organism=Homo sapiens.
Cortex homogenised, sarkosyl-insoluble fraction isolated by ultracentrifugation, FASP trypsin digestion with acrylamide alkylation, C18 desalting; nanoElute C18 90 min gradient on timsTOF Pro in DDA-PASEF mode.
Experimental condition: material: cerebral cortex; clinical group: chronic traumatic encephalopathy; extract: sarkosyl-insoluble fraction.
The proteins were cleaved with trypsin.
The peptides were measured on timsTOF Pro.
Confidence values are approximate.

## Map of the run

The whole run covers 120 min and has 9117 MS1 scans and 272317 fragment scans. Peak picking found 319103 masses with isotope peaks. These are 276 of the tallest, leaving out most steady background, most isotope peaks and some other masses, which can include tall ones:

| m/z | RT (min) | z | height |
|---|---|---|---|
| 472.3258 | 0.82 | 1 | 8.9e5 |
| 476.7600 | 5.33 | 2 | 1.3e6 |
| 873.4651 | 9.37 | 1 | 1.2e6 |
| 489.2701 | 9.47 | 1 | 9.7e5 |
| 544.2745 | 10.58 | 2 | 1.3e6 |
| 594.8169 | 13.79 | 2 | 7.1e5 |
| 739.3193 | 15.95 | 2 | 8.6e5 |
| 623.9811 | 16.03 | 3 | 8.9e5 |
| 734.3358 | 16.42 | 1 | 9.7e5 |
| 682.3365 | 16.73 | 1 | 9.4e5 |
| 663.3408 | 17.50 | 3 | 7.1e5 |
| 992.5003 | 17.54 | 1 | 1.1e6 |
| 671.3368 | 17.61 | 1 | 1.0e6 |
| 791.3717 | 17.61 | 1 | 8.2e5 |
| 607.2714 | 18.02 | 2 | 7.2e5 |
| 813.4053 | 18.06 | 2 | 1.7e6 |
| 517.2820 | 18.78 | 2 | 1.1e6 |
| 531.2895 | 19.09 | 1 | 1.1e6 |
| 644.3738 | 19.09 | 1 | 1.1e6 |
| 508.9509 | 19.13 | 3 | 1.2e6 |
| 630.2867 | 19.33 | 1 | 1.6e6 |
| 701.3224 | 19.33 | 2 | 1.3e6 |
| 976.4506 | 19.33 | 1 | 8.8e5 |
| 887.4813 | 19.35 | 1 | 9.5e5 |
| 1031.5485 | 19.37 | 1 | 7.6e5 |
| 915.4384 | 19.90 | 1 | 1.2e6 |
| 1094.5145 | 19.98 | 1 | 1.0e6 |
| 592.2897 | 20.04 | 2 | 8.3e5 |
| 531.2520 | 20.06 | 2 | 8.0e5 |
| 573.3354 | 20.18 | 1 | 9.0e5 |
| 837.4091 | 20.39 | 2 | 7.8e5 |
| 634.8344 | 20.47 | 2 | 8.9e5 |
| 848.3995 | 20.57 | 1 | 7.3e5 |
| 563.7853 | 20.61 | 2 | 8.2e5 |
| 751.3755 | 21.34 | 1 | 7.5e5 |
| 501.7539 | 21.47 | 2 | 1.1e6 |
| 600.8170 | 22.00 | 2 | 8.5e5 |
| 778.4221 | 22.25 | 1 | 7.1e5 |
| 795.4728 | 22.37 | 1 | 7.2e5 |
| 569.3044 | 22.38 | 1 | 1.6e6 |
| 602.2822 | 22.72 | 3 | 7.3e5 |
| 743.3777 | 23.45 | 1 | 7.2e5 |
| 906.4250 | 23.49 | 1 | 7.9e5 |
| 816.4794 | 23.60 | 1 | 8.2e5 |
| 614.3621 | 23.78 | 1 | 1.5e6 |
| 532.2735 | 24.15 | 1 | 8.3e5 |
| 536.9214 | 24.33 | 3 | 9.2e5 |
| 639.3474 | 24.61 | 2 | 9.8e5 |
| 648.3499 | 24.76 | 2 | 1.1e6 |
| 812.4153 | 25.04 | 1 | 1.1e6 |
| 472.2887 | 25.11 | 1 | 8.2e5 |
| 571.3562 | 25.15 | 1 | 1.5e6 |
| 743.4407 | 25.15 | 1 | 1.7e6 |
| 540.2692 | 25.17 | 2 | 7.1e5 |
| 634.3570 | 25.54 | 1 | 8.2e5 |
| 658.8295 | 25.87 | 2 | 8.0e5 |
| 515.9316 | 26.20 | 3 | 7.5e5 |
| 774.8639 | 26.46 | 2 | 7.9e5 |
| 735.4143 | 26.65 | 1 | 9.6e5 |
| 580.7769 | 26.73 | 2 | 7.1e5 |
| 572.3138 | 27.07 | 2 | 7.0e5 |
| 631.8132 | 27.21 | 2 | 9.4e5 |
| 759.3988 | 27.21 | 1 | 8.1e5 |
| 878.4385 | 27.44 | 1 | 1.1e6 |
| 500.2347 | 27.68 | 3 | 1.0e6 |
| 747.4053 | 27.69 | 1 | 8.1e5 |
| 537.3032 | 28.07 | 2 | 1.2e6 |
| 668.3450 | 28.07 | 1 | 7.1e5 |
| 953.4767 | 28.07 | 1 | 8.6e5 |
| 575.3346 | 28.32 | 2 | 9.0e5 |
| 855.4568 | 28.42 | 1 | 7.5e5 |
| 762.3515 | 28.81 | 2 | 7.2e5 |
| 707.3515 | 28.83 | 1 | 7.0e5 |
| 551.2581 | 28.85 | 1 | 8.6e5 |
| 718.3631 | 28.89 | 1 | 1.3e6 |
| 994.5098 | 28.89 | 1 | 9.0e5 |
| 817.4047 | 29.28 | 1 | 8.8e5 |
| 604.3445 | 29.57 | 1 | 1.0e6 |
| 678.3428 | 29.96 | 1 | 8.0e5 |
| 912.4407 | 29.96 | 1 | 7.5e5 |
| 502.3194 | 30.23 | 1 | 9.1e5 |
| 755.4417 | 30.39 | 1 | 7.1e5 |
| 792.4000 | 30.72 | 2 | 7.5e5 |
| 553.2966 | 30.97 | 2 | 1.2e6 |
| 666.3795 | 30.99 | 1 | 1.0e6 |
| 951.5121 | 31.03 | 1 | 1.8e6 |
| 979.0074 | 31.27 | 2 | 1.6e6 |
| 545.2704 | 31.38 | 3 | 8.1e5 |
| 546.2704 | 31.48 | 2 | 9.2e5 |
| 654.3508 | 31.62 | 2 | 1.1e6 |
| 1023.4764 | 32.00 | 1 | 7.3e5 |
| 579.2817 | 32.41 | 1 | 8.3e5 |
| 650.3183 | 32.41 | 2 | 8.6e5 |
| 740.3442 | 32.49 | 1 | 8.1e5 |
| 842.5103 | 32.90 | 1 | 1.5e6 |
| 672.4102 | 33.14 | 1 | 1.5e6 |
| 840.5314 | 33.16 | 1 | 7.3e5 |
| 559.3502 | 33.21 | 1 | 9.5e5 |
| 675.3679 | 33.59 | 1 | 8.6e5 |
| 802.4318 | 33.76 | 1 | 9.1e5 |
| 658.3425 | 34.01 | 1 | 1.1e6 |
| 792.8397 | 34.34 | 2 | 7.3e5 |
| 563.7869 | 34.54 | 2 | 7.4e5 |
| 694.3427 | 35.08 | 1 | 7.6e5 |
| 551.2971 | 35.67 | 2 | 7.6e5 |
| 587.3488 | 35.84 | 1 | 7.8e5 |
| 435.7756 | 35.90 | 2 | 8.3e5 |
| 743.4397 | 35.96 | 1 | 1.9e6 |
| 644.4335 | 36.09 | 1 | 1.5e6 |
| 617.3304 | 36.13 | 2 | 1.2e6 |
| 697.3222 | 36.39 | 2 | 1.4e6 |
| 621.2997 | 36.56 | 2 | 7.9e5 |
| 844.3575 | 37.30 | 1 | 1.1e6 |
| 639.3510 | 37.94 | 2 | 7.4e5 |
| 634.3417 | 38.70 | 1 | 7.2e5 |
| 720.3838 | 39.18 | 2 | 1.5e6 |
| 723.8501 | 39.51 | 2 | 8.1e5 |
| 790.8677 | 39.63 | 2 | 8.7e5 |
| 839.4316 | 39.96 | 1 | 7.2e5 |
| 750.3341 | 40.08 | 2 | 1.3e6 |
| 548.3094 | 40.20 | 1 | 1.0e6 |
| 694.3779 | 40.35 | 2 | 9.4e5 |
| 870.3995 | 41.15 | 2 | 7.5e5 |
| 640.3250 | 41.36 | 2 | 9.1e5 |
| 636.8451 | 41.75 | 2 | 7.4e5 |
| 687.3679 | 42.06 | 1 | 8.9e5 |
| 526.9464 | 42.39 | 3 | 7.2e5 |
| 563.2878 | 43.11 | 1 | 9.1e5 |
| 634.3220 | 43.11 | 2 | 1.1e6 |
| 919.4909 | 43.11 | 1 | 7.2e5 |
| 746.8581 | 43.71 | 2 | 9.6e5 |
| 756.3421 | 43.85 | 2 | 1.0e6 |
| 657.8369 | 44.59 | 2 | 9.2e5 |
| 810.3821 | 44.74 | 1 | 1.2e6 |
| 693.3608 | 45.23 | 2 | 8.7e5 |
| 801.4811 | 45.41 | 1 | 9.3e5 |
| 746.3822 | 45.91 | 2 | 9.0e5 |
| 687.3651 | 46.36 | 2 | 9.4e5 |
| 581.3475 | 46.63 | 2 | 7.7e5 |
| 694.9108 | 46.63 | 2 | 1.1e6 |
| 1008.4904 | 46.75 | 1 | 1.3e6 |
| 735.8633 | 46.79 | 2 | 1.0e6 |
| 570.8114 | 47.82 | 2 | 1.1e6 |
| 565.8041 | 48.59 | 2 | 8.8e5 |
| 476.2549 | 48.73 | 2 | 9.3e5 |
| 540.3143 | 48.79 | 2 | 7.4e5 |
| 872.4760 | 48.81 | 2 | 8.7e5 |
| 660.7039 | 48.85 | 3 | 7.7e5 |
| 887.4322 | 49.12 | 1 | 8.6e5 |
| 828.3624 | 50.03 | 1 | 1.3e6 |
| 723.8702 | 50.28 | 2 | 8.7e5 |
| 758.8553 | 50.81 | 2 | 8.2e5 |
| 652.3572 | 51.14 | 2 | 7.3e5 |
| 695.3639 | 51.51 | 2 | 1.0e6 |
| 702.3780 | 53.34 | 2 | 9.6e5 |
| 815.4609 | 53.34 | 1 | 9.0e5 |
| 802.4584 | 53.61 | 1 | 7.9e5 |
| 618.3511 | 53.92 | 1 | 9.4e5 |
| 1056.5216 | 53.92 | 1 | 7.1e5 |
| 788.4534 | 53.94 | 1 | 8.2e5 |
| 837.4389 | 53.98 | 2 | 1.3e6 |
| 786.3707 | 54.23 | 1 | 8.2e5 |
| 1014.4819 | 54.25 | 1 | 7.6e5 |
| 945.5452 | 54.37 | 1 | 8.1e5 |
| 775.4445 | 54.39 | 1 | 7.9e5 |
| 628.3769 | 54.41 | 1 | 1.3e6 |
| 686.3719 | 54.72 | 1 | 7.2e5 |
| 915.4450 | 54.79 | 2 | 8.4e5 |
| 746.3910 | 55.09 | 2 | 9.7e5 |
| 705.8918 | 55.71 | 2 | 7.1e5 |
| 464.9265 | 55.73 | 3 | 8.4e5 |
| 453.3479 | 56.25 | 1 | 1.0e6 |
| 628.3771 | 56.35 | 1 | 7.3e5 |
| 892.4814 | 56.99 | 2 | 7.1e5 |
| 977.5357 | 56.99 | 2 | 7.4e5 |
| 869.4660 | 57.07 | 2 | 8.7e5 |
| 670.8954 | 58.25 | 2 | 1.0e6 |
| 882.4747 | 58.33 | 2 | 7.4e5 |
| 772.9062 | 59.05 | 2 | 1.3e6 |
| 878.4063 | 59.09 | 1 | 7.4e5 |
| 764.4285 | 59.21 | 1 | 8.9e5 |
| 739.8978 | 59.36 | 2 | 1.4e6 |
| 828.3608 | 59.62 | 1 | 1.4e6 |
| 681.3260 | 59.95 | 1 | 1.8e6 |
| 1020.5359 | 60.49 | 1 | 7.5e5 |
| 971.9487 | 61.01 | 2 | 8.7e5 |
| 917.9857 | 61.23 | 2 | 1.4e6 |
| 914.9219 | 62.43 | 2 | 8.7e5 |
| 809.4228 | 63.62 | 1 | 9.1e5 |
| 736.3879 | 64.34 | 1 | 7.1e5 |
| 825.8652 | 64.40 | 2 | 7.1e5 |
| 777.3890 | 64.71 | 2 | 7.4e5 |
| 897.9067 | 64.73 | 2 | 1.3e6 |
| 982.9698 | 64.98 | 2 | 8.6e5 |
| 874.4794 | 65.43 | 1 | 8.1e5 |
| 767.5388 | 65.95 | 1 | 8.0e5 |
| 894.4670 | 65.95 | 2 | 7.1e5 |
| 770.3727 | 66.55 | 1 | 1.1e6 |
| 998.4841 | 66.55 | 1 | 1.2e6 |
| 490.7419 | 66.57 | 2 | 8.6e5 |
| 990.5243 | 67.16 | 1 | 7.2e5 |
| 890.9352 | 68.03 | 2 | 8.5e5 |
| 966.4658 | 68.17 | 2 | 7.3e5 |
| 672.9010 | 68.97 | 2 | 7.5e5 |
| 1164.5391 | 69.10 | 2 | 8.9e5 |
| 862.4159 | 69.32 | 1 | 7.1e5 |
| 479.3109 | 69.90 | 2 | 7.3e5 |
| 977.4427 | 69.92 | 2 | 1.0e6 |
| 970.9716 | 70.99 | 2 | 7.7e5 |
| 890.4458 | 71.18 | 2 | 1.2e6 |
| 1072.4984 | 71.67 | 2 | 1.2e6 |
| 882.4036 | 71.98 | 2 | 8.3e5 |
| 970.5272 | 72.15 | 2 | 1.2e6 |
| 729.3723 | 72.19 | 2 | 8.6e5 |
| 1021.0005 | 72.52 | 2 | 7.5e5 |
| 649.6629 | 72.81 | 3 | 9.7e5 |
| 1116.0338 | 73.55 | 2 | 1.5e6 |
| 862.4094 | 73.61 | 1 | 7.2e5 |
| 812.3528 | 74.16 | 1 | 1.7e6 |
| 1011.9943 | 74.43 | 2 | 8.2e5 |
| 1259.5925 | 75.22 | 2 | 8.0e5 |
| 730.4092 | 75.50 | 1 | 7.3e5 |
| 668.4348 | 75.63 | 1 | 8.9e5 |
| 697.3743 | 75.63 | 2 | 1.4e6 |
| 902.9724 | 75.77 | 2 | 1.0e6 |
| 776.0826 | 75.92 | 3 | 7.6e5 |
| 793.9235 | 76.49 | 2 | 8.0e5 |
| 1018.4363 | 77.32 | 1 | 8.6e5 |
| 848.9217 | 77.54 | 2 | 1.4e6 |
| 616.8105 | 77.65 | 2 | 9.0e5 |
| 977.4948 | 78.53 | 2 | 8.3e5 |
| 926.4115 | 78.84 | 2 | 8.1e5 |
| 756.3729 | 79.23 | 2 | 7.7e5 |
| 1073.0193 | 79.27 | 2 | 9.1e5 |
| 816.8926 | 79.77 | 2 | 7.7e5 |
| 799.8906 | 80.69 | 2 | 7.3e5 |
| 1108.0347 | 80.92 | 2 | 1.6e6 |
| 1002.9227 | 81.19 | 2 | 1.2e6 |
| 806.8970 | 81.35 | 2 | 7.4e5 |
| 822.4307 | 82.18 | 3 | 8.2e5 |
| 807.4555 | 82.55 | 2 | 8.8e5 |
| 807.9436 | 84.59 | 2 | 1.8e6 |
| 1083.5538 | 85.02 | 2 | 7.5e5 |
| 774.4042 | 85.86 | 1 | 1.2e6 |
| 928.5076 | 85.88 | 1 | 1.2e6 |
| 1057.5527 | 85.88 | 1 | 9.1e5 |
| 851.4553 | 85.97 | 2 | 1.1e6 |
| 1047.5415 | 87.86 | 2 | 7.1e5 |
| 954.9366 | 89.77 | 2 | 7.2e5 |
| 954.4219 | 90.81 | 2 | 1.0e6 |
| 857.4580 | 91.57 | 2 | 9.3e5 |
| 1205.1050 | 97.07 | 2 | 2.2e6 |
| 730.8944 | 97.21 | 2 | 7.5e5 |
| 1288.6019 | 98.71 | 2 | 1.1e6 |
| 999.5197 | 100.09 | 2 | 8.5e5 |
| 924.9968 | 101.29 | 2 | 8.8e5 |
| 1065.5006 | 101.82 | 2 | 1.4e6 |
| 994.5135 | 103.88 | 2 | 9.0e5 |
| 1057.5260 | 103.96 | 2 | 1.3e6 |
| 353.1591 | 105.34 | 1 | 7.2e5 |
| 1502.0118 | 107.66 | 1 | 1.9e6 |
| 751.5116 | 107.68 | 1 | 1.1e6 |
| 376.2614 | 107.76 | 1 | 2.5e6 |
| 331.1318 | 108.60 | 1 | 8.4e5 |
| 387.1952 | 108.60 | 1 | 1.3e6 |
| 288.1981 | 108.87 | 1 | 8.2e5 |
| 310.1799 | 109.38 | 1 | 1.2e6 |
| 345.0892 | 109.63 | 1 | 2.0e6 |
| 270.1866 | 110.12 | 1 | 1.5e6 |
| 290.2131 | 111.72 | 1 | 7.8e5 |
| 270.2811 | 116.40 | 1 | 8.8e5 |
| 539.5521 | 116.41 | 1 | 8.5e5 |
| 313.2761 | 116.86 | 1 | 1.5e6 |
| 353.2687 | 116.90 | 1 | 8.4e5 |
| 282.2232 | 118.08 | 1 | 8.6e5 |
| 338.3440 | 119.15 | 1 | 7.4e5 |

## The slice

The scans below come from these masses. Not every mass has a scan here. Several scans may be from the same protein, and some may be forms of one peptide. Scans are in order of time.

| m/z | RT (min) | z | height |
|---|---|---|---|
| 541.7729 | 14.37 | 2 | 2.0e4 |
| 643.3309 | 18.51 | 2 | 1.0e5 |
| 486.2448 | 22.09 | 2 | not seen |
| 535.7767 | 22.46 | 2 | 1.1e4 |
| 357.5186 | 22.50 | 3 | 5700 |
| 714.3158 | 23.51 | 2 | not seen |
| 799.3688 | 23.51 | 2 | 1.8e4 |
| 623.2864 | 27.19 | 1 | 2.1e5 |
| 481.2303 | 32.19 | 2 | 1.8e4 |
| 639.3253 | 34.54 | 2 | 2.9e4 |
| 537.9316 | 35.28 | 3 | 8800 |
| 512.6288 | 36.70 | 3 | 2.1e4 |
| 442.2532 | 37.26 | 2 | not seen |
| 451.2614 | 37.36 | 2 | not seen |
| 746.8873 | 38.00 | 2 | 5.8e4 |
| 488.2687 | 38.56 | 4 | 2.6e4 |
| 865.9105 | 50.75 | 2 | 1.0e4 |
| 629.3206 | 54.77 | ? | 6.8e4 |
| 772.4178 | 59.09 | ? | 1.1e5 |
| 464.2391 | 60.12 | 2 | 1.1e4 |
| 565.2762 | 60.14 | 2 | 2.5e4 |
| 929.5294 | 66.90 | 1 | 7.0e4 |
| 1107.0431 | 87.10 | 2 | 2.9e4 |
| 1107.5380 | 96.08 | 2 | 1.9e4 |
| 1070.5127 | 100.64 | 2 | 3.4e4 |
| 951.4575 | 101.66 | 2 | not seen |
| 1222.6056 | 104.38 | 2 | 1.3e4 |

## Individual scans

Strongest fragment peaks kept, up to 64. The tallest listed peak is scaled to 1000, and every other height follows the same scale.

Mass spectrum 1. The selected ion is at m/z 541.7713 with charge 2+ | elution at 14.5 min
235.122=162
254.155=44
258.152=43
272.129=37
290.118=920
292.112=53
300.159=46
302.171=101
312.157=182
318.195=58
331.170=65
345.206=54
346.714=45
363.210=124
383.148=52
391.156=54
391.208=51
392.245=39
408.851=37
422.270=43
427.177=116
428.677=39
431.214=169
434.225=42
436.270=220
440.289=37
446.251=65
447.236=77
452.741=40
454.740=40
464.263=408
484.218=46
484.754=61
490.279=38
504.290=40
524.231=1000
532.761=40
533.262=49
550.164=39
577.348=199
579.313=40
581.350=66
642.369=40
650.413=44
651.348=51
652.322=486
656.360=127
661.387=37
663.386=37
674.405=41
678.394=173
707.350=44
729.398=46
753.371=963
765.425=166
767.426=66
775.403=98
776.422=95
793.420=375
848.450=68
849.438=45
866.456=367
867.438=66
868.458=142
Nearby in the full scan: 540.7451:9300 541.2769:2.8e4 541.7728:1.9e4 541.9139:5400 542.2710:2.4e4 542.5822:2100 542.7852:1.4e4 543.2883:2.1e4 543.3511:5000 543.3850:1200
Assignment: DTLTKPHPC[Propionamide] 99%
Ions assigned:
ion	m/z
y_4	524.231
y_6	753.371
y_2	290.118
y_5	652.322
internal-TKPH	464.263
b_7	793.420
y_7	866.456
b_3-H2O	312.157
b_4	431.214
a_7	765.425
b_6	656.360
y_3	427.177
a_3	302.171
b_7-H2O	775.403
y_7-H2O	848.450
p-NH3(2+)	533.262
y_7-NH3	849.438
p-H2O(2+)	532.761
internal-LTKP	440.289

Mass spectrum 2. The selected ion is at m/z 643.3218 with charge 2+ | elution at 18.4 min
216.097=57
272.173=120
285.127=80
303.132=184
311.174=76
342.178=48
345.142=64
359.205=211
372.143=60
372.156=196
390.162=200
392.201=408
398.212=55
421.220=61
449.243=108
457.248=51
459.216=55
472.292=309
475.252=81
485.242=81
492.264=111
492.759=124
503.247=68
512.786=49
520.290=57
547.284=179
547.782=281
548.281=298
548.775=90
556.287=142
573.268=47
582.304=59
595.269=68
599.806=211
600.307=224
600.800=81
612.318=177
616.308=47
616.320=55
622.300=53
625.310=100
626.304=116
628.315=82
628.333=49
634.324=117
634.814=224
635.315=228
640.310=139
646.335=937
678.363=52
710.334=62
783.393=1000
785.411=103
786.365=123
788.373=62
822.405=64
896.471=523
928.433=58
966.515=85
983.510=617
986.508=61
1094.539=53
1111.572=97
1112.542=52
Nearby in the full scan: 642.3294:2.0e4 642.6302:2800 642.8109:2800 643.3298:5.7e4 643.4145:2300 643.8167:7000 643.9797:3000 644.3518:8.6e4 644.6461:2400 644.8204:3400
Assignment: SSQSLHC[Propionamide]LSPR 99%
Ions assigned:
ion	m/z
y_6	783.393
y_5	646.335
y_8	983.510
y_7	896.471
y_6(2+)	392.201
y_4	472.292
y_9-NH3(2+)+i	548.281
y_9-NH3(2+)	547.782
p-NH3(2+)+i	635.315
y_10(2+)+i	600.307
p-NH3(2+)	634.814
y_3	359.205
y_10(2+)	599.806
b_4	390.162
b_4-H2O	372.156
b_3	303.132
y_9-H2O(2+)	547.284
y_9(2+)	556.287
b_6	640.310
y_2	272.173
p-H2O(2+)	634.324
y_8(2+)	492.264
y_9	1111.572
a_5	475.252
b_5-H2O	485.242
b_5	503.247
internal-SQ	216.097
b_6-H2O	622.300
y_9-NH3	1094.539
y_3-NH3	342.178

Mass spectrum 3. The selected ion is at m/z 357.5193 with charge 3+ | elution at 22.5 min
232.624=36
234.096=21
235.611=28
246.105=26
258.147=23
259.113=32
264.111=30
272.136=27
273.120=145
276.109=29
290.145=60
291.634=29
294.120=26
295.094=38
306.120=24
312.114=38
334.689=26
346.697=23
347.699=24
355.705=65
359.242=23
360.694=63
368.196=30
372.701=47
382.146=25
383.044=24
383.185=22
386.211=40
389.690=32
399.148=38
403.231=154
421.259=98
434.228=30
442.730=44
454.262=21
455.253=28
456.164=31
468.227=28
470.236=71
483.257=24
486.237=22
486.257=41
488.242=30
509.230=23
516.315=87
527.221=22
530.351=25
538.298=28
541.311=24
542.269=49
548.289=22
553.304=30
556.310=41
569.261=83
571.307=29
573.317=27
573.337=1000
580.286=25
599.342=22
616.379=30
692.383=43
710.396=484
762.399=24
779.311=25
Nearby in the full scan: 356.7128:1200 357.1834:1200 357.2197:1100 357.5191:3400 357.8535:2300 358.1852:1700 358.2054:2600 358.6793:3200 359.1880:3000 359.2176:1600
Assignment: VSC[Propionamide]HGLLDR 99%
Ions assigned:
ion	m/z
y_5	573.337
y_6	710.396
y_3	403.231
y_2-NH3	273.120
internal-HGLL	421.259
y_4	516.315
y_6(2+)	355.705
y_2	290.145
y_7(2+)	442.730
y_6-H2O	692.383
y_5-NH3	556.310
internal-SC[Propionamide]H	399.148
internal-C[Propionamide]H	312.114
internal-SC[Propionamide]HG	456.164
y_2-H2O	272.136
y_6-H2O(2+)	346.697
y_8(2+)	486.237

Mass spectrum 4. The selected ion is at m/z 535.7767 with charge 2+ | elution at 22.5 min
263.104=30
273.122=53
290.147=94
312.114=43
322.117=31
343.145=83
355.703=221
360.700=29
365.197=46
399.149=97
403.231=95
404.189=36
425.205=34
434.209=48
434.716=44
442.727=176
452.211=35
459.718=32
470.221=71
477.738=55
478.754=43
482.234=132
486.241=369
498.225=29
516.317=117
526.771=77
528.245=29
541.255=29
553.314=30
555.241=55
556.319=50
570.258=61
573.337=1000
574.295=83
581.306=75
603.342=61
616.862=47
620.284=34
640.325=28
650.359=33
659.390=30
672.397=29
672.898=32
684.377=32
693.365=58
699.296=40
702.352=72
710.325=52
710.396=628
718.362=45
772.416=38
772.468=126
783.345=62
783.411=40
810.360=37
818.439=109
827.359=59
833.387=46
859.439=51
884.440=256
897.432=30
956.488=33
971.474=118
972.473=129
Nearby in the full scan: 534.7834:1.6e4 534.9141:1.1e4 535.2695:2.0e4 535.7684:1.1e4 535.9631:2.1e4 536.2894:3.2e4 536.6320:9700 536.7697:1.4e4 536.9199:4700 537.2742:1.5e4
Same neutral mass as scan 3, in a different charge state and at about the same time. The peaks in common include scan 3's y_2, y_3, y_4, y_5, y_6, y_6(2+), y_7(2+) and y_8(2+).
Assignment: VSC[Propionamide]HGLLDR 99%
Ions assigned:
ion	m/z
y_5	573.337
y_6	710.396
y_8(2+)	486.241
y_7	884.440
y_6(2+)	355.703
y_7(2+)	442.727
y_8+i	972.473
y_8	971.474
y_4	516.317
internal-SC[Propionamide]H	399.149
y_3	403.231
y_2	290.147
b_3-H2O	343.145
p-H2O(2+)	526.771
y_6-NH3	693.365
b_5	555.241
y_2-NH3	273.122
y_5-NH3	556.319
y_7-NH3(2+)	434.209
internal-C[Propionamide]H	312.114

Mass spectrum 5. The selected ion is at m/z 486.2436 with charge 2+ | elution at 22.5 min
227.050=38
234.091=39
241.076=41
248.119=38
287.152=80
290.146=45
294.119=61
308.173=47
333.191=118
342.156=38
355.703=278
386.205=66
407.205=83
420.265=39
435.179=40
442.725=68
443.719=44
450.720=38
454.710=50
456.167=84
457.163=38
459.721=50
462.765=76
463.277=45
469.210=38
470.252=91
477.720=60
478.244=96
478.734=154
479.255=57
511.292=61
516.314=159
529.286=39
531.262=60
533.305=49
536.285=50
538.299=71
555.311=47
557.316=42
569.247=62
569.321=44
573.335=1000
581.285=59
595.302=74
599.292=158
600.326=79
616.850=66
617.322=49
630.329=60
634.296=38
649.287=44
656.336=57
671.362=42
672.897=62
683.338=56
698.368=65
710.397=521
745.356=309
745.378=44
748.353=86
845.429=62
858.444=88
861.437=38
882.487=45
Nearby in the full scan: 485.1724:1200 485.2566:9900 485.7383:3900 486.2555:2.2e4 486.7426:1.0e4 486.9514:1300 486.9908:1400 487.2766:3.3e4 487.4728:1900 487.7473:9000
Relative to scan 3, this peptide measures about 99.06 Da lighter. Shared peaks include scan 3's y_2, y_4, y_5, y_6, y_6(2+) and y_7(2+).
Assignment: SC[Propionamide]HGLLDR 99%
Ions assigned:
ion	m/z
y_5	573.335
y_6	710.397
y_6(2+)	355.703
y_4	516.314
b_4	456.167
y_7(2+)	442.725
y_3-NH3	386.205
b_5	569.247
p-NH3(2+)	477.720
internal-HGL	308.173
y_2	290.146
a_2	234.091

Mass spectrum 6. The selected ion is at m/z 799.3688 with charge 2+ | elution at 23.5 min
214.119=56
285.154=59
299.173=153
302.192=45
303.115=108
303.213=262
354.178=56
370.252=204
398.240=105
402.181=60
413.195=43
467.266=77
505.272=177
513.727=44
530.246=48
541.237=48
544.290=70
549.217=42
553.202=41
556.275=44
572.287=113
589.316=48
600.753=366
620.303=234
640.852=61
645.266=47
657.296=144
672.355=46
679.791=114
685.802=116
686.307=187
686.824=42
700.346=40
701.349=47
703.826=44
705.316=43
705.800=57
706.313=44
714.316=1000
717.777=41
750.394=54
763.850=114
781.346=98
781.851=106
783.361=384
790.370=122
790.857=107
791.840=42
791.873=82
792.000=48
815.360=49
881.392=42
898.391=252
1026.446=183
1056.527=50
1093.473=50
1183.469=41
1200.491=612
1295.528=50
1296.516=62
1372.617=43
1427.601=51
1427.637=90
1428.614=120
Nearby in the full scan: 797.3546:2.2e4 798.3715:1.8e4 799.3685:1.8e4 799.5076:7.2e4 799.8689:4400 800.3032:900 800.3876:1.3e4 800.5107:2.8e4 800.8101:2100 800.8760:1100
Assignment: AVGGIC[Propionamide]QDYDSDKR 99%
Ions assigned:
ion	m/z
y_12(2+)	714.316
y_9	1200.491
y_6	783.361
y_9(2+)	600.753
y_2	303.213
y_7	898.391
y_5	620.303
y_11(2+)+i	686.307
y_8	1026.446
y_4	505.272
y_10(2+)	657.296
p-H2O(2+)	790.370
y_11(2+)	685.802
y_13(2+)	763.850
b_6	572.287
internal-C[Propionamide]Q	303.115
p-NH3(2+)	790.857
b_5	398.240
y_12	1427.637
a_6	544.290
internal-GGIC[Propionamide]	402.181
b_4	285.154
y_12-NH3(2+)	705.800
internal-VGG	214.119
b_10	1093.473
b_12	1295.528
b_8	815.360
a_7	672.355
y_8(2+)	513.727
y_12-H2O(2+)	705.316
y_9-NH3	1183.469
b_7	700.346

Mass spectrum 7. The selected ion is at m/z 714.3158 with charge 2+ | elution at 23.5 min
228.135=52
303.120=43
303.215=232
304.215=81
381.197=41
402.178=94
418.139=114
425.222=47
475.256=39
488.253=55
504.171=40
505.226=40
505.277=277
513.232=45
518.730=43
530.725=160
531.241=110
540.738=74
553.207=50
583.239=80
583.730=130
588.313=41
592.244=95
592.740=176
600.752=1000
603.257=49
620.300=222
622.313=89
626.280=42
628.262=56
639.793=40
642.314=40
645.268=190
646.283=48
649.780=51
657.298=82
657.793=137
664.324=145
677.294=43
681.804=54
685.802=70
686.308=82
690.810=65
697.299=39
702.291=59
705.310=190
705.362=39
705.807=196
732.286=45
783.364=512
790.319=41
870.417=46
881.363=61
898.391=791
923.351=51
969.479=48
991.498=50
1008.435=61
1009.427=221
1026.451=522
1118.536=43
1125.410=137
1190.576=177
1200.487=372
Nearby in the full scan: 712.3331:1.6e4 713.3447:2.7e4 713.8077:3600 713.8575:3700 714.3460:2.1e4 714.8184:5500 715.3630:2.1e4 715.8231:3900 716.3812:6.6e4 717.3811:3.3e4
Compared with scan 6, the neutral mass is about 170.11 Da lighter. Recurring here: scan 6's y_5, y_6, y_7, y_8, y_9, y_9(2+), y_10(2+) and y_11(2+). Moved by the same mass: that scan's b_5 to 228.135 (b_3 here), b_6 to 402.178 (b_4 here), b_8 to 645.268 (b_6 here), b_10 to 923.351 (b_8 here), b_12 to 1125.410 (b_10 here).
Assignment: GGIC[Propionamide]QDYDSDKR 99%
Ions assigned:
ion	m/z
y_9(2+)	600.752
y_7	898.391
y_8	1026.451
y_6	783.364
y_9	1200.487
y_4	505.277
y_2	303.215
y_5	620.300
y_8-NH3	1009.427
p-NH3(2+)	705.807
b_6	645.268
p-H2O(2+)	705.310
b_10	1125.410
internal-C[Propionamide]QD	418.139
y_9-NH3(2+)	592.244
b_4	402.178
y_11(2+)+i	686.308
y_10(2+)	657.298
y_11(2+)	685.802
y_7-NH3	881.363
y_8-H2O	1008.435
y_4-NH3	488.253
b_3	228.135
b_8	923.351
y_11-NH3(2+)	677.294
b_7-H2O	790.319

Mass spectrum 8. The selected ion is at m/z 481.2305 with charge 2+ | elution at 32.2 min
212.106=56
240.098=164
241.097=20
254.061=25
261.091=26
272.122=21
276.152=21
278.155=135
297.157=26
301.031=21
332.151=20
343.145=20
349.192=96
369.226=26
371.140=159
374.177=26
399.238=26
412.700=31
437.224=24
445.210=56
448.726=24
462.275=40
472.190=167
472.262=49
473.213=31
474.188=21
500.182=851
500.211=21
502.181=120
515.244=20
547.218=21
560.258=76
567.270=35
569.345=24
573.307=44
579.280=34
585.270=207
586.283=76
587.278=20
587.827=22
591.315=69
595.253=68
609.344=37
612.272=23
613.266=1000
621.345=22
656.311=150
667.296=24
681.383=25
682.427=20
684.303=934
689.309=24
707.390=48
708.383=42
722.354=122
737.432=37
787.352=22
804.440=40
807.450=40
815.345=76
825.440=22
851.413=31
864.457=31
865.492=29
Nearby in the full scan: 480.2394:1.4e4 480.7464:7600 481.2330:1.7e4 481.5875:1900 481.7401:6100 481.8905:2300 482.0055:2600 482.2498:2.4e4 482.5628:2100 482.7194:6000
Assignment: QE[Dehydrated]MELAMK 85%
Ions assigned:
ion	m/z
b_5	613.266
b_6	684.303
b_4	500.182
a_5	585.270
a_4	472.190
b_2	240.098
b_3	371.140
a_6	656.311
y_2	278.155
y_6	722.354
y_3	349.192
b_7	815.345
y_5	591.315
b_5-H2O	595.253
a_2	212.106
internal-MELA	445.210
y_5-H2O	573.307
y_4	462.275
internal-MEL	374.177
internal-ME	261.091
a_7	787.352
a_3	343.145

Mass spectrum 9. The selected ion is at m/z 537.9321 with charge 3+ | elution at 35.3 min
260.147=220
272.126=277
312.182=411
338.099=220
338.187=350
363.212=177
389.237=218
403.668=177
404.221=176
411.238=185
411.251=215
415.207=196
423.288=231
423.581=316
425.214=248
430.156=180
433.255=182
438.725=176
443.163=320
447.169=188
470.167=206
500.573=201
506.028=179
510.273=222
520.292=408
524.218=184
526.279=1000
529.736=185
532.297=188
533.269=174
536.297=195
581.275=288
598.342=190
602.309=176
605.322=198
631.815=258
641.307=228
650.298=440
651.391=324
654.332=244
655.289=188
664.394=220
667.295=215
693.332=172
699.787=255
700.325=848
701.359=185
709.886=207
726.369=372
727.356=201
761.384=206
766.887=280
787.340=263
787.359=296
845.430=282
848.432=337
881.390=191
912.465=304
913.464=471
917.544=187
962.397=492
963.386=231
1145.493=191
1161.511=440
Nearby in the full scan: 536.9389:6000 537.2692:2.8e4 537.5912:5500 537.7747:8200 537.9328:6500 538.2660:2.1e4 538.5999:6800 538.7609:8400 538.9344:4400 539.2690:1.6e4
Assignment: LSLHSLC[Propionamide]SC[Propionamide]DVHR 99%
Ions assigned:
ion	m/z
y_4	526.279
y_5	700.325
y_9	1161.511
y_2	312.182
b_5-H2O	520.292
internal-SLH	338.187
b_6	651.391
b_8	912.465
y_6	787.359
y_9(2+)	581.275
y_3	411.251
b_4-H2O	433.255
b_7-H2O(2+)	404.221

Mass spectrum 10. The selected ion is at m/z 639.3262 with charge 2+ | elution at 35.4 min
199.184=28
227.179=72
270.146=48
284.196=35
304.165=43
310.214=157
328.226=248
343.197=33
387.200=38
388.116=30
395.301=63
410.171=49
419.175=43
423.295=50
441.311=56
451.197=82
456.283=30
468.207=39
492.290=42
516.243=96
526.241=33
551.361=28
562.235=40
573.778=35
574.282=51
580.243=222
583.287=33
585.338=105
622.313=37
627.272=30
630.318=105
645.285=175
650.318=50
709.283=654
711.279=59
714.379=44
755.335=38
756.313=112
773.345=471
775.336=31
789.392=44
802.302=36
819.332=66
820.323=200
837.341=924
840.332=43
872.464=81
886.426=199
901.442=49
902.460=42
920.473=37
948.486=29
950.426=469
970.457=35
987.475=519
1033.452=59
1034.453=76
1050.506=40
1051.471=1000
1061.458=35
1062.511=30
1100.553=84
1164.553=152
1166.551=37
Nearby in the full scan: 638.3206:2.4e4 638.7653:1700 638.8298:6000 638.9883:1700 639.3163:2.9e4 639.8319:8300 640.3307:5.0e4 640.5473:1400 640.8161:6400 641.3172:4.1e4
Assignment: IITLQEEM[Oxidation]ER 99%
Ions assigned:
ion	m/z
y_8	1051.471
y_6	837.341
y_5	709.283
y_8-CH4SO	987.475
y_6-CH4SO	773.345
y_7	950.426
b_3	328.226
y_4	580.243
y_6-NH3	820.323
y_7-CH4SO	886.426
y_5-CH4SO	645.285
b_3-H2O	310.214
y_9	1164.553
p-H2O(2+)	630.318
y_4-CH4SO	516.243
y_9-CH4SO	1100.553
y_3	451.197
y_8-NH3	1034.453
b_2	227.179
y_6-H2O	819.332
y_8-H2O	1033.452
b_4	441.311
b_4-H2O	423.295
y_6-H2O(2+)	410.171
y_2	304.165
y_6(2+)	419.175
y_4-H2O	562.235
y_3-CH4SO	387.200
y_9-H2O(2+)	573.778
internal-TLQ	343.197
y_8(2+)	526.241
internal-ITLQ	456.283
a_2	199.184
b_5-H2O	551.361

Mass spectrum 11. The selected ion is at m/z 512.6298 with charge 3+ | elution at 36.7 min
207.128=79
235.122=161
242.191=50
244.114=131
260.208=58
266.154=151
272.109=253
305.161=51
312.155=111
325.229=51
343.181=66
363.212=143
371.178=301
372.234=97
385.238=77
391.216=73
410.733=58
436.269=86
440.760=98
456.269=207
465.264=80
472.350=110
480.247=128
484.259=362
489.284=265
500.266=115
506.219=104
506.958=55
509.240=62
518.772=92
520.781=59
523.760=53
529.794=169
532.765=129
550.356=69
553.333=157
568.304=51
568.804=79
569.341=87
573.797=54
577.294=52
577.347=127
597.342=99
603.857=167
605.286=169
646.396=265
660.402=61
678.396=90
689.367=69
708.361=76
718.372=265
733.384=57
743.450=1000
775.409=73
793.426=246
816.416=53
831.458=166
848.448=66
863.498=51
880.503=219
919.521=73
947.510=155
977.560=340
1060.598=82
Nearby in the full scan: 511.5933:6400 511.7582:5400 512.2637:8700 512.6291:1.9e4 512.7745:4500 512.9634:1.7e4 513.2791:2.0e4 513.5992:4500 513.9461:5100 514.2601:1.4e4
Against scan 1, this peptide measures about 453.34 Da heavier. Recurring here: scan 1's b_7. Moved by the same mass: that scan's y_2 to 743.450 (y_6 here), y_3 to 880.503 (y_7 here), y_4 to 977.560 (y_8 here).
Assignment: DTLTKPHPC[Propionamide]VLLK 99%
Ions assigned:
ion	m/z
y_6	743.450
internal-PC[Propionamide]VL	484.259
y_8	977.560
internal-PC[Propionamide]V	371.178
y_8(2+)	489.284
y_5	646.396
internal-PHPC[Propionamide]VL	718.372
internal-PC[Propionamide]	272.109
b_7	793.426
y_7	880.503
internal-PHPC[Propionamide]V	605.286
y_10(2+)	603.857
internal-PH	235.122
y_9(2+)	553.333
internal-KPH	363.212
internal-PC[Propionamide]-CO	244.114
b_9(2+)	532.765
b_3-H2O	312.155
y_4	472.350
internal-PHPC[Propionamide]	506.219
internal-PC[Propionamide]VLL	597.342
y_7(2+)	440.760
b_7-H2O	775.409
y_11(2+)	660.402
b_9-H2O(2+)	523.760

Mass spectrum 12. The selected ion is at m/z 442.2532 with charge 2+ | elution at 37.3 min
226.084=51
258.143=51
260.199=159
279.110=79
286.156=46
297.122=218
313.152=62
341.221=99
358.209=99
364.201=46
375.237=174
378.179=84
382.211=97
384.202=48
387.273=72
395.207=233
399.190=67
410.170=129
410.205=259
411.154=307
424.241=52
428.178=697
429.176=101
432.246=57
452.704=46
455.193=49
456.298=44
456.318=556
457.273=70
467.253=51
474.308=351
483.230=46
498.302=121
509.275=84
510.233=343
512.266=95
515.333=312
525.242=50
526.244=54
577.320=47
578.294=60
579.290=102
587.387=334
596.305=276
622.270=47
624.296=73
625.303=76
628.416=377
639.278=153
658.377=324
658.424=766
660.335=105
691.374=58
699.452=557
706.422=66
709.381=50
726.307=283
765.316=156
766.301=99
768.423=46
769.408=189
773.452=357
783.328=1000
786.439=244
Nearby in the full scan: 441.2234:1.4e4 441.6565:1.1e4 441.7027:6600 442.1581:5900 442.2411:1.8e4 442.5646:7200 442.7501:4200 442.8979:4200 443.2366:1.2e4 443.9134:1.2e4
Assignment: QD[Dehydrated]ALVSLR 45%
Ions assigned:
ion	m/z
y_6	658.424
y_4	474.308
y_5	587.387
b_6	596.305
b_4	410.205
b_3	297.122
y_3	375.237
y_3-NH3	358.209
a_4	382.211
b_5	509.275
b_3-H2O	279.110
y_4-NH3	457.273
b_6-H2O	578.294
b_7-H2O	691.374
b_2	226.084
b_7	709.381
y_4-H2O	456.298

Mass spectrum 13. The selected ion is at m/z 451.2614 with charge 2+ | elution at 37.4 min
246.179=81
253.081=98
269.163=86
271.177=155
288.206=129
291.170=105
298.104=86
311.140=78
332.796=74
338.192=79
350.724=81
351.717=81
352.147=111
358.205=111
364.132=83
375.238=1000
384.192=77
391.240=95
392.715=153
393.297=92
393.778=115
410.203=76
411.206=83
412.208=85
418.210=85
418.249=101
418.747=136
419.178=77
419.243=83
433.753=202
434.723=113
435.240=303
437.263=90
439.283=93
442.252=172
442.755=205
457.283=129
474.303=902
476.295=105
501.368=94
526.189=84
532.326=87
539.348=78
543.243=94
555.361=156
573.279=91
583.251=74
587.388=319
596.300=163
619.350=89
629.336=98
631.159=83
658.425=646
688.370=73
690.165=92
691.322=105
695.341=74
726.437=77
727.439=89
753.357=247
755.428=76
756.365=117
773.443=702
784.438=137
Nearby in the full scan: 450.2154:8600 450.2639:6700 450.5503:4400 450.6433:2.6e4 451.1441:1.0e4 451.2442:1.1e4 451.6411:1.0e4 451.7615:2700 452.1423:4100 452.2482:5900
Assignment: QDALVSLR 99%
Ions assigned:
ion	m/z
y_3	375.238
y_4	474.303
y_7	773.443
y_6	658.425
y_5	587.388
p-H2O(2+)	442.252
b_6-H2O	596.300
y_2-NH3	271.177
y_2	288.206
y_4-NH3	457.283
y_3-NH3	358.205
b_3-NH3	298.104
b_4-H2O	410.203
y_7-H2O	755.428

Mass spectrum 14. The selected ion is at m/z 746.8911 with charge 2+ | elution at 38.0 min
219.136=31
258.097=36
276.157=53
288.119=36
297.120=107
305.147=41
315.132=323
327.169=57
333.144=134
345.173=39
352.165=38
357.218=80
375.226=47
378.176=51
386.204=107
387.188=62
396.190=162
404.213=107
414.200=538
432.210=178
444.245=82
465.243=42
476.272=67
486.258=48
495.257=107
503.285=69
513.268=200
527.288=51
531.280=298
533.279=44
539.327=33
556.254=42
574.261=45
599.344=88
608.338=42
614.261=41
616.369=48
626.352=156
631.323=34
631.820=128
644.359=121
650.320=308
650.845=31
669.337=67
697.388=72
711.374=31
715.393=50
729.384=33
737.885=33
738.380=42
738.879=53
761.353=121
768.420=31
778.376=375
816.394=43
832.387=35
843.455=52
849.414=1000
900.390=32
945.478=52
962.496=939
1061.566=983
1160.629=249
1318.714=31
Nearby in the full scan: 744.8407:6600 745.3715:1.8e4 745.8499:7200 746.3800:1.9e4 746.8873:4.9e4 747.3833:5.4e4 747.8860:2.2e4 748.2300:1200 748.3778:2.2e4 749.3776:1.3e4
Assignment: SSGTVVLAQC[Propionamide]TVEK 99%
Ions assigned:
ion	m/z
y_7	849.414
y_9	1061.566
y_8	962.496
b_5-H2O	414.200
y_6	778.376
b_4-H2O	315.132
y_5	650.320
b_6	531.280
y_10	1160.629
b_6-H2O	513.268
b_5	432.210
b_7-H2O	626.352
b_4	333.144
b_7	644.359
y_6-NH3	761.353
a_5	404.213
y_3-H2O	357.218
b_8-H2O	697.388
a_6	503.285
y_4	476.272
y_2	276.157
p-NH3(2+)+i	738.879
y_8-NH3	945.478
b_9	843.455
b_8	715.393
a_7	616.369
y_3	375.226
p-NH3(2+)	738.380
a_4	305.147
y_7-NH3	832.387
p-H2O(2+)	737.885
y_12-H2O(2+)	650.845
y_12	1318.714

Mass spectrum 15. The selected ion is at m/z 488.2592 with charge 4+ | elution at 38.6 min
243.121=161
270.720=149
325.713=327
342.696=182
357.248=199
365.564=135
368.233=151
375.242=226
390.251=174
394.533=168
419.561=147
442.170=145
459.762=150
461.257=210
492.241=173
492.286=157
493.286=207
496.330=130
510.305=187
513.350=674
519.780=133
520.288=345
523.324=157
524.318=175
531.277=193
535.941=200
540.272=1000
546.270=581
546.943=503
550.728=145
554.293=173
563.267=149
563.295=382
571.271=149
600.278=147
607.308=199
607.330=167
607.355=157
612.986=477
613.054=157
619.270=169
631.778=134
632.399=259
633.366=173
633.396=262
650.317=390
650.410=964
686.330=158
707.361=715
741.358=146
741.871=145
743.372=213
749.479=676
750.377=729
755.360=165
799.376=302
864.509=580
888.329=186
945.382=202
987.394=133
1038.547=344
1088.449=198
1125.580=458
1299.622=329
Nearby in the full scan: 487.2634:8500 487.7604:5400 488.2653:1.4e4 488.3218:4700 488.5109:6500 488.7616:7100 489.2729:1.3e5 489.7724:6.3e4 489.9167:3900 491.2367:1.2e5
Relative to scan 9, the neutral mass is about 338.23 Da heavier. Moved by the same mass: scan 9's y_2 to 650.410 (y_5 here), y_3 to 749.479 (y_6 here), y_4 to 864.509 (y_7 here), y_5 to 1038.547 (y_8 here), y_6 to 1125.580 (y_9 here).
Assignment: LSLHSLC[Propionamide]SC[Propionamide]DVHRPLK 99%
Ions assigned:
ion	m/z
y_5	650.410
y_12(2+)	750.377
y_6	749.479
y_4	513.350
y_13(3+)	546.270
y_7	864.509
y_15(3+)	612.986
y_9	1125.580
y_10(2+)	650.317
y_9(2+)	563.295
b_5-H2O	520.288
y_8	1038.547
y_10	1299.622
y_5(2+)	325.713
y_6(2+)	375.242
y_3	357.248
y_9-H2O(2+)	554.293
b_6-H2O	633.366
y_12-NH3(2+)	741.871
y_8(2+)	519.780
y_4-NH3	496.330

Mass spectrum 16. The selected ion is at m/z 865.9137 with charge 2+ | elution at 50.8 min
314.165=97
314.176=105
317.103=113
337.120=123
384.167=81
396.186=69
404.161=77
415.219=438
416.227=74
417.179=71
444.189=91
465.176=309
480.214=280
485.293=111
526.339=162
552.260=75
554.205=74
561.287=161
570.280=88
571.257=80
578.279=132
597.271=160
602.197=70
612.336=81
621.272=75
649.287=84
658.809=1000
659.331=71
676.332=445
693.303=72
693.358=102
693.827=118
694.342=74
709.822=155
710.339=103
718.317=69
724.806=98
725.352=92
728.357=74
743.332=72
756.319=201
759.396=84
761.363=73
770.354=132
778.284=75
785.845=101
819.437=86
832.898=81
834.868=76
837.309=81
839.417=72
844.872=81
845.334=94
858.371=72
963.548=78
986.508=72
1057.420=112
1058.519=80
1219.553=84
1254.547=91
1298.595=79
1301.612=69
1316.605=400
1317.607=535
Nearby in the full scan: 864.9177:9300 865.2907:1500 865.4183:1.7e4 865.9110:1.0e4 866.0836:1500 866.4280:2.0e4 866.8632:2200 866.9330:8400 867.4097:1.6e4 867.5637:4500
Assignment: [Acetyl]-SALTPPTDM[Oxidation]PTPTTDK 90%
Ions assigned:
ion	m/z
y_12(2+)	658.809
y_12+i	1317.607
b_4	415.219
y_12	1316.605
y_5	561.287
b_3	314.176
y_11	1219.553
y_7	759.396
y_12-H2O	1298.595

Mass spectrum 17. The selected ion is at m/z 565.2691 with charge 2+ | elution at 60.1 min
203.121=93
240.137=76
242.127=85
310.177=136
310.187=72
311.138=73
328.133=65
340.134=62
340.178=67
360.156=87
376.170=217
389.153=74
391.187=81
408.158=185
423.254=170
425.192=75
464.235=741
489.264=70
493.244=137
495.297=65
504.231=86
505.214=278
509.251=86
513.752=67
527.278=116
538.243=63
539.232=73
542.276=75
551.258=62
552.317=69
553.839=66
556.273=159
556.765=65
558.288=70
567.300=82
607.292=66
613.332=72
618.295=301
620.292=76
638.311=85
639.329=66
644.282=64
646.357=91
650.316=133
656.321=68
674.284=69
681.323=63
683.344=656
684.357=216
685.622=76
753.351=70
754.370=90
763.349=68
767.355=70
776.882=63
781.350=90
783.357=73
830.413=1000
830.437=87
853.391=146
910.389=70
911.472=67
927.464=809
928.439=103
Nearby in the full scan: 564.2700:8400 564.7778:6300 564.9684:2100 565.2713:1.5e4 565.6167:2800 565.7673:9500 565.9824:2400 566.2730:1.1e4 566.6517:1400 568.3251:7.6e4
Assignment: SDPFMEIYK 99%
Ions assigned:
ion	m/z
y_6	830.413
y_7	927.464
y_7(2+)	464.235
y_5	683.344
internal-PFMEI	618.295
internal-PFME	505.214
internal-PFM	376.170
internal-FME	408.158
y_2	310.177
internal-DPF	360.156

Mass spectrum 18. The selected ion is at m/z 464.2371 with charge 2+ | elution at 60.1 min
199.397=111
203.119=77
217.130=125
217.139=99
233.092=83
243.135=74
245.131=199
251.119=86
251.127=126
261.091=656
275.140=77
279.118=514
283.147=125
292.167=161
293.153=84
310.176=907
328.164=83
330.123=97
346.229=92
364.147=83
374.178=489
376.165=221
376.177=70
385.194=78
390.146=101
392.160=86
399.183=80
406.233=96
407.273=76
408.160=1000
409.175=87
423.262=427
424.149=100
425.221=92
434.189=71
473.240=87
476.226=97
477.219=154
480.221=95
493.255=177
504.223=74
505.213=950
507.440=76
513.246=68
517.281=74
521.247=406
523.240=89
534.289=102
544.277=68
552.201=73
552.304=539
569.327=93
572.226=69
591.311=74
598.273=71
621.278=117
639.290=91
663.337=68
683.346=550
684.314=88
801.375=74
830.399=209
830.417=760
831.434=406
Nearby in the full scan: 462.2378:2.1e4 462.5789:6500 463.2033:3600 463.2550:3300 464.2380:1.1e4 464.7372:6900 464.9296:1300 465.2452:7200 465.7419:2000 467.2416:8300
Relative to scan 17, the neutral mass is about 202.06 Da lighter. The two peak together, so the shorter may have broken off the longer in the ion source. The peaks in common include that scan's y_2, y_5 and y_6.
Assignment: PFMEIYK 98%
Ions assigned:
ion	m/z
internal-FME	408.160
b_4	505.213
y_2	310.176
y_6	830.417
y_5	683.346
y_4	552.304
internal-MEI	374.178
y_3	423.262
internal-FMEI	521.247
b_3	376.165
b_2	245.131
y_2-H2O	292.167
a_4	477.219
y_4-H2O	534.289
y_3-NH3	406.233
y_2-NH3	293.153

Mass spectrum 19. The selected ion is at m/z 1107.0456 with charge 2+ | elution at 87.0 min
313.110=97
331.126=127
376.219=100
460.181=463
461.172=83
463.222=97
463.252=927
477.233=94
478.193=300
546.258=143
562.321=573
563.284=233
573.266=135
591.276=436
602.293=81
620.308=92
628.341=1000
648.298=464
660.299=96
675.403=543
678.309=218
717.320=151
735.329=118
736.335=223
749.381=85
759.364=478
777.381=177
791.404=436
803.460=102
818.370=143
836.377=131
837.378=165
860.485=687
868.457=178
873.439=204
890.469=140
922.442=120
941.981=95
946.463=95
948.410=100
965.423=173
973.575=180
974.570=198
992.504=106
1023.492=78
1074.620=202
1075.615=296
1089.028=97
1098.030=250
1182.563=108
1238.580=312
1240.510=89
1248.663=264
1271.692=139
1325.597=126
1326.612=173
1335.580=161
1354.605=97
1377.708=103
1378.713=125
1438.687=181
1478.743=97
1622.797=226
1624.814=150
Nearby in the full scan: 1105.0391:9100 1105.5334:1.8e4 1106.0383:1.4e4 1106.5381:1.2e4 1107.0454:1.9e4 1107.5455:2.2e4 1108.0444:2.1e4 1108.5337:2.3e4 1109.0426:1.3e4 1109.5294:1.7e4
Assignment: NDTFLGSTEC[Propionamide]TLGQIVSQTK 99%
Ions assigned:
ion	m/z
y_4	463.252
y_8	860.485
y_5	562.321
y_6	675.403
b_6	648.298
b_4-H2O	460.181
b_5	591.276
b_4	478.193
y_11	1248.663
p-H2O(2+)	1098.030
a_5	563.284
y_15	1622.797
y_10	1074.620
y_9+i	974.570
y_9	973.575
y_16(2+)	868.457
b_9	965.423
b_12-H2O	1335.580
b_7-H2O	717.320
b_8-H2O	818.370
b_5-H2O	573.266
b_8	836.377
b_3	331.126
y_12+i	1378.713
b_7	735.329
y_18(2+)	992.504
y_12	1377.708
y_7	803.460
b_9-NH3	948.410
y_3	376.219
b_3-H2O	313.110
y_13	1478.743
y_17(2+)	941.981
internal-DTFL	477.233
a_6	620.308
b_11	1240.510
b_4-NH3	461.172
Probable second peptide in the scan: DLYANTVLSGGTTMYPGIADR [z=2] - b_4 463.222, y_6 628.341, b_6 678.309, b_7 777.381, y_7 791.404, y_8 922.442, y_9 1023.492, y_12 1238.580

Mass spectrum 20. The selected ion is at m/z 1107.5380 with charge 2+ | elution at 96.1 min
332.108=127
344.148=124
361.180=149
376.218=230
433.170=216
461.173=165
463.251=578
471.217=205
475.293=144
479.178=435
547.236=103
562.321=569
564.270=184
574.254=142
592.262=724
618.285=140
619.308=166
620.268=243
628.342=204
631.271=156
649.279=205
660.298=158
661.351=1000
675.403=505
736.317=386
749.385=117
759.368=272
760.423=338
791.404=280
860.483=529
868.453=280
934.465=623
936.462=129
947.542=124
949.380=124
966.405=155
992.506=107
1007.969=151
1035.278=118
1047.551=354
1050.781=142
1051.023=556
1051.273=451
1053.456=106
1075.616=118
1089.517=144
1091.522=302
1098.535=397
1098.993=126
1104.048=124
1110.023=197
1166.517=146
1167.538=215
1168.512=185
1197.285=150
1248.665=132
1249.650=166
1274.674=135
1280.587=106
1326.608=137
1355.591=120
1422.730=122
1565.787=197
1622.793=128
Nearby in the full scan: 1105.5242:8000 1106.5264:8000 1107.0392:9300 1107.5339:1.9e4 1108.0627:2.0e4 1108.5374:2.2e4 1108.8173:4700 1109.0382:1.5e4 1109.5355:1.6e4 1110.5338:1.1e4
Against scan 19, the neutral mass is about 0.98 Da heavier. The peaks in common include scan 19's y_4, y_5, y_6, y_8, y_11, y_15, y_16(2+) and y_18(2+). Moved by the same mass: scan 19's b_3 to 332.108, b_4 to 479.178, b_5 to 592.262, b_6 to 649.279, b_7 to 736.317.
Assignment: N[Deamidated]DTFLGSTEC[Propionamide]TLGQIVSQTK 98%
Ions assigned:
ion	m/z
b_5	592.262
y_4	463.251
y_5	562.321
y_8	860.483
y_6	675.403
b_4	479.178
p-H2O(2+)	1098.535
b_7	736.317
y_16(2+)	868.453
y_3	376.218
b_6	649.279
y_14	1565.787
a_5	564.270
b_4-H2O	461.173
b_6-H2O	631.271
b_9	966.405
b_5-H2O	574.254
y_11	1248.665
y_15	1622.793
b_3	332.108
b_9-NH3	949.380
y_18(2+)	992.506

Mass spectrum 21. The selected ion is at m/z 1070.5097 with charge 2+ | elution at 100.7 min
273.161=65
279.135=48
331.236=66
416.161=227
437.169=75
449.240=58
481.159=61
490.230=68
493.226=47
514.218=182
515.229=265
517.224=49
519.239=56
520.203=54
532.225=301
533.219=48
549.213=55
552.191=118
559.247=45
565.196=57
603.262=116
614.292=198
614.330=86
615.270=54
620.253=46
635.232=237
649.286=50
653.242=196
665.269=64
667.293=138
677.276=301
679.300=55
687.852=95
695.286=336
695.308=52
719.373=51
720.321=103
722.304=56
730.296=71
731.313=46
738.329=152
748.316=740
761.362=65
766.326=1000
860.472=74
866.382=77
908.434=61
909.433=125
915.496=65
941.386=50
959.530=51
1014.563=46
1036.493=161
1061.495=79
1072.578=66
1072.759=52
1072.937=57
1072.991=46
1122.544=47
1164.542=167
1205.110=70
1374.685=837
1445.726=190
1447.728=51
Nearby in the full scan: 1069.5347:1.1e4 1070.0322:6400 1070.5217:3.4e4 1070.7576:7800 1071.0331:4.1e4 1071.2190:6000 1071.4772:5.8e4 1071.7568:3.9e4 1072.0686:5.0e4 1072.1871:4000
Assignment: TLDSDYAPLQQFFVVMEH 99%
Ions assigned:
ion	m/z
b_7	766.326
y_11	1374.685
b_7-H2O	748.316
b_6	695.286
b_6-H2O	677.276
b_5	532.225
y_4	515.229
y_3	416.161
y_5	614.292
y_12	1445.726
b_5-H2O	514.218
y_9	1164.542
y_8	1036.493
a_7	738.329
a_6	667.293
y_11(2+)	687.852
internal-PLQQF	614.330
p-H2O(2+)	1061.495
internal-SDYA	437.169
y_6	761.362
y_7	908.434
internal-DSDY	481.159

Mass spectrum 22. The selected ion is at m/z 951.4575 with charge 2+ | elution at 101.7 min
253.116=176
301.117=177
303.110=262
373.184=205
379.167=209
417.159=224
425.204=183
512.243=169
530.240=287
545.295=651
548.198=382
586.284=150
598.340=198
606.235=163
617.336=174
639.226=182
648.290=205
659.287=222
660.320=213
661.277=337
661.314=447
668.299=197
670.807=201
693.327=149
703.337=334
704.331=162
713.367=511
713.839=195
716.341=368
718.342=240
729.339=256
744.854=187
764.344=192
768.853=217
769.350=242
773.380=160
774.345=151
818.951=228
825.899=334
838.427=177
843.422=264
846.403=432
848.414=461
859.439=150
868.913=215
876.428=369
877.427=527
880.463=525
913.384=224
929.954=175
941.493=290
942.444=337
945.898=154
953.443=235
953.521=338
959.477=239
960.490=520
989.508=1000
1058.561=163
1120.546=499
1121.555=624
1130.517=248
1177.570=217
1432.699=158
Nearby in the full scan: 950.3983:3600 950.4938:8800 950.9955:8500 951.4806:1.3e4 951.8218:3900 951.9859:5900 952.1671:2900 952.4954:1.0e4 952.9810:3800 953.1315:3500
Assignment: VHTFLDYIMGGC[Propionamide]QISF 99%
Ions assigned:
ion	m/z
b_8	989.508
b_9+i	1121.555
b_6	713.367
b_9	1120.546
b_7	876.428
p-H2O(2+)	942.444
b_13(2+)+i	769.350
y_8	913.384
b_13(2+)	768.853
b_10	1177.570
b_15(2+)	868.913
b_5	598.340
y_5	668.299
y_7-H2O	764.344
y_2	253.116

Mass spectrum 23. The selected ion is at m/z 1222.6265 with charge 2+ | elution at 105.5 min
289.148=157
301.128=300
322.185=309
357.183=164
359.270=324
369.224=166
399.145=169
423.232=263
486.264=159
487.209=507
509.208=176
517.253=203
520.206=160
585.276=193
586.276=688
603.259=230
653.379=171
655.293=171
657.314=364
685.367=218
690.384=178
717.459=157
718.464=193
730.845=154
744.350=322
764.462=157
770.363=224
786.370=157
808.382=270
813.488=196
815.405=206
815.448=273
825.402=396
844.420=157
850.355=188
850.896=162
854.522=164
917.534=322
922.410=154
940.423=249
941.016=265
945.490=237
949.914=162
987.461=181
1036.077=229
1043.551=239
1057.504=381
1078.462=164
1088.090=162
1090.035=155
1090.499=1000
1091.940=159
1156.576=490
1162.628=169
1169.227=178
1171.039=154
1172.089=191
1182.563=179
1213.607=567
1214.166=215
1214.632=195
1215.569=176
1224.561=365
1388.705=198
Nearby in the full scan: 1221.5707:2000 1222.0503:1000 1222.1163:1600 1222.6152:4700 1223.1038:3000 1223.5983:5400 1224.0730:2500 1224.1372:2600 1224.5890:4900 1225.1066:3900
Assignment: unknown

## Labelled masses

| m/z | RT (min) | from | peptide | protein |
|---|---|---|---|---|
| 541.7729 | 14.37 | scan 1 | DTLTKPHPC[Propionamide] | CPNE6 |
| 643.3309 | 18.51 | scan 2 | SSQSLHC[Propionamide]LSPR | CPNE6 |
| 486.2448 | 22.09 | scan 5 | SC[Propionamide]HGLLDR | CPNE6 |
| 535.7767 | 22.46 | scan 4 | VSC[Propionamide]HGLLDR | CPNE6 |
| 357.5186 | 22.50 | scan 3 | VSC[Propionamide]HGLLDR | CPNE6 |
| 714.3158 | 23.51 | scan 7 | GGIC[Propionamide]QDYDSDKR | CPNE6 |
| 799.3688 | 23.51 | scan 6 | AVGGIC[Propionamide]QDYDSDKR | CPNE6 |
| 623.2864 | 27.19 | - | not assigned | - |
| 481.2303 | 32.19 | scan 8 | QE[Dehydrated]MELAMK | RUFY3 |
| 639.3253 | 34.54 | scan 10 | IITLQEEM[Oxidation]ER | RUFY3 |
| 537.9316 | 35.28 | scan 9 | LSLHSLC[Propionamide]SC[Propionamide]DVHR | CPNE6 |
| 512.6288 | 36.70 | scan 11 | DTLTKPHPC[Propionamide]VLLK | CPNE6 |
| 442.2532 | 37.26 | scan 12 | QD[Dehydrated]ALVSLR (only a guess) | RUFY3, if the peptide is right |
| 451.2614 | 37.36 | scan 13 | QDALVSLR | RUFY3 |
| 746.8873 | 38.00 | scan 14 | SSGTVVLAQC[Propionamide]TVEK | CPNE6 |
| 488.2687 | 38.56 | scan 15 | LSLHSLC[Propionamide]SC[Propionamide]DVHRPLK | CPNE6 |
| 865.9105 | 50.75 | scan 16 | [Acetyl]-SALTPPTDM[Oxidation]PTPTTDK | RUFY3 |
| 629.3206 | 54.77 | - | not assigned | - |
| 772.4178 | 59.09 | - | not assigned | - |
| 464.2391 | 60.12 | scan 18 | PFMEIYK | CPNE6 |
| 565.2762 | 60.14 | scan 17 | SDPFMEIYK | CPNE6 |
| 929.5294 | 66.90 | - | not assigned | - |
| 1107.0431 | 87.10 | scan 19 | NDTFLGSTEC[Propionamide]TLGQIVSQTK | CPNE6 |
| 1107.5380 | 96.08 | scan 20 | N[Deamidated]DTFLGSTEC[Propionamide]TLGQIVSQTK | CPNE6 |
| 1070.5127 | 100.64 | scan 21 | TLDSDYAPLQQFFVVMEH | RUFY3 |
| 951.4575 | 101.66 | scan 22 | VHTFLDYIMGGC[Propionamide]QISF | CPNE6 |
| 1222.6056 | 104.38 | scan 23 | not assigned | - |

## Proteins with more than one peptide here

- Scans 1, 2, 3, 4, 5, 6, 7, 9, 11, 14, 15, 17, 18, 19, 20 and 22: 14 peptides of Copine-6 (CPNE6, O95741). These scans cover residues 26-47, 103-122, 172-180, 209-224, 278-307, 322-332 and 343-356 of its 557 residues.
- Scans 8, 10, 13, 16 and 21: 5 peptides of Protein RUFY3 (RUFY3, Q7L099). These scans cover residues 2-17, 93-110, 306-315, 371-378 and 388-395 of its 469 residues. Scan 12 may belong here too.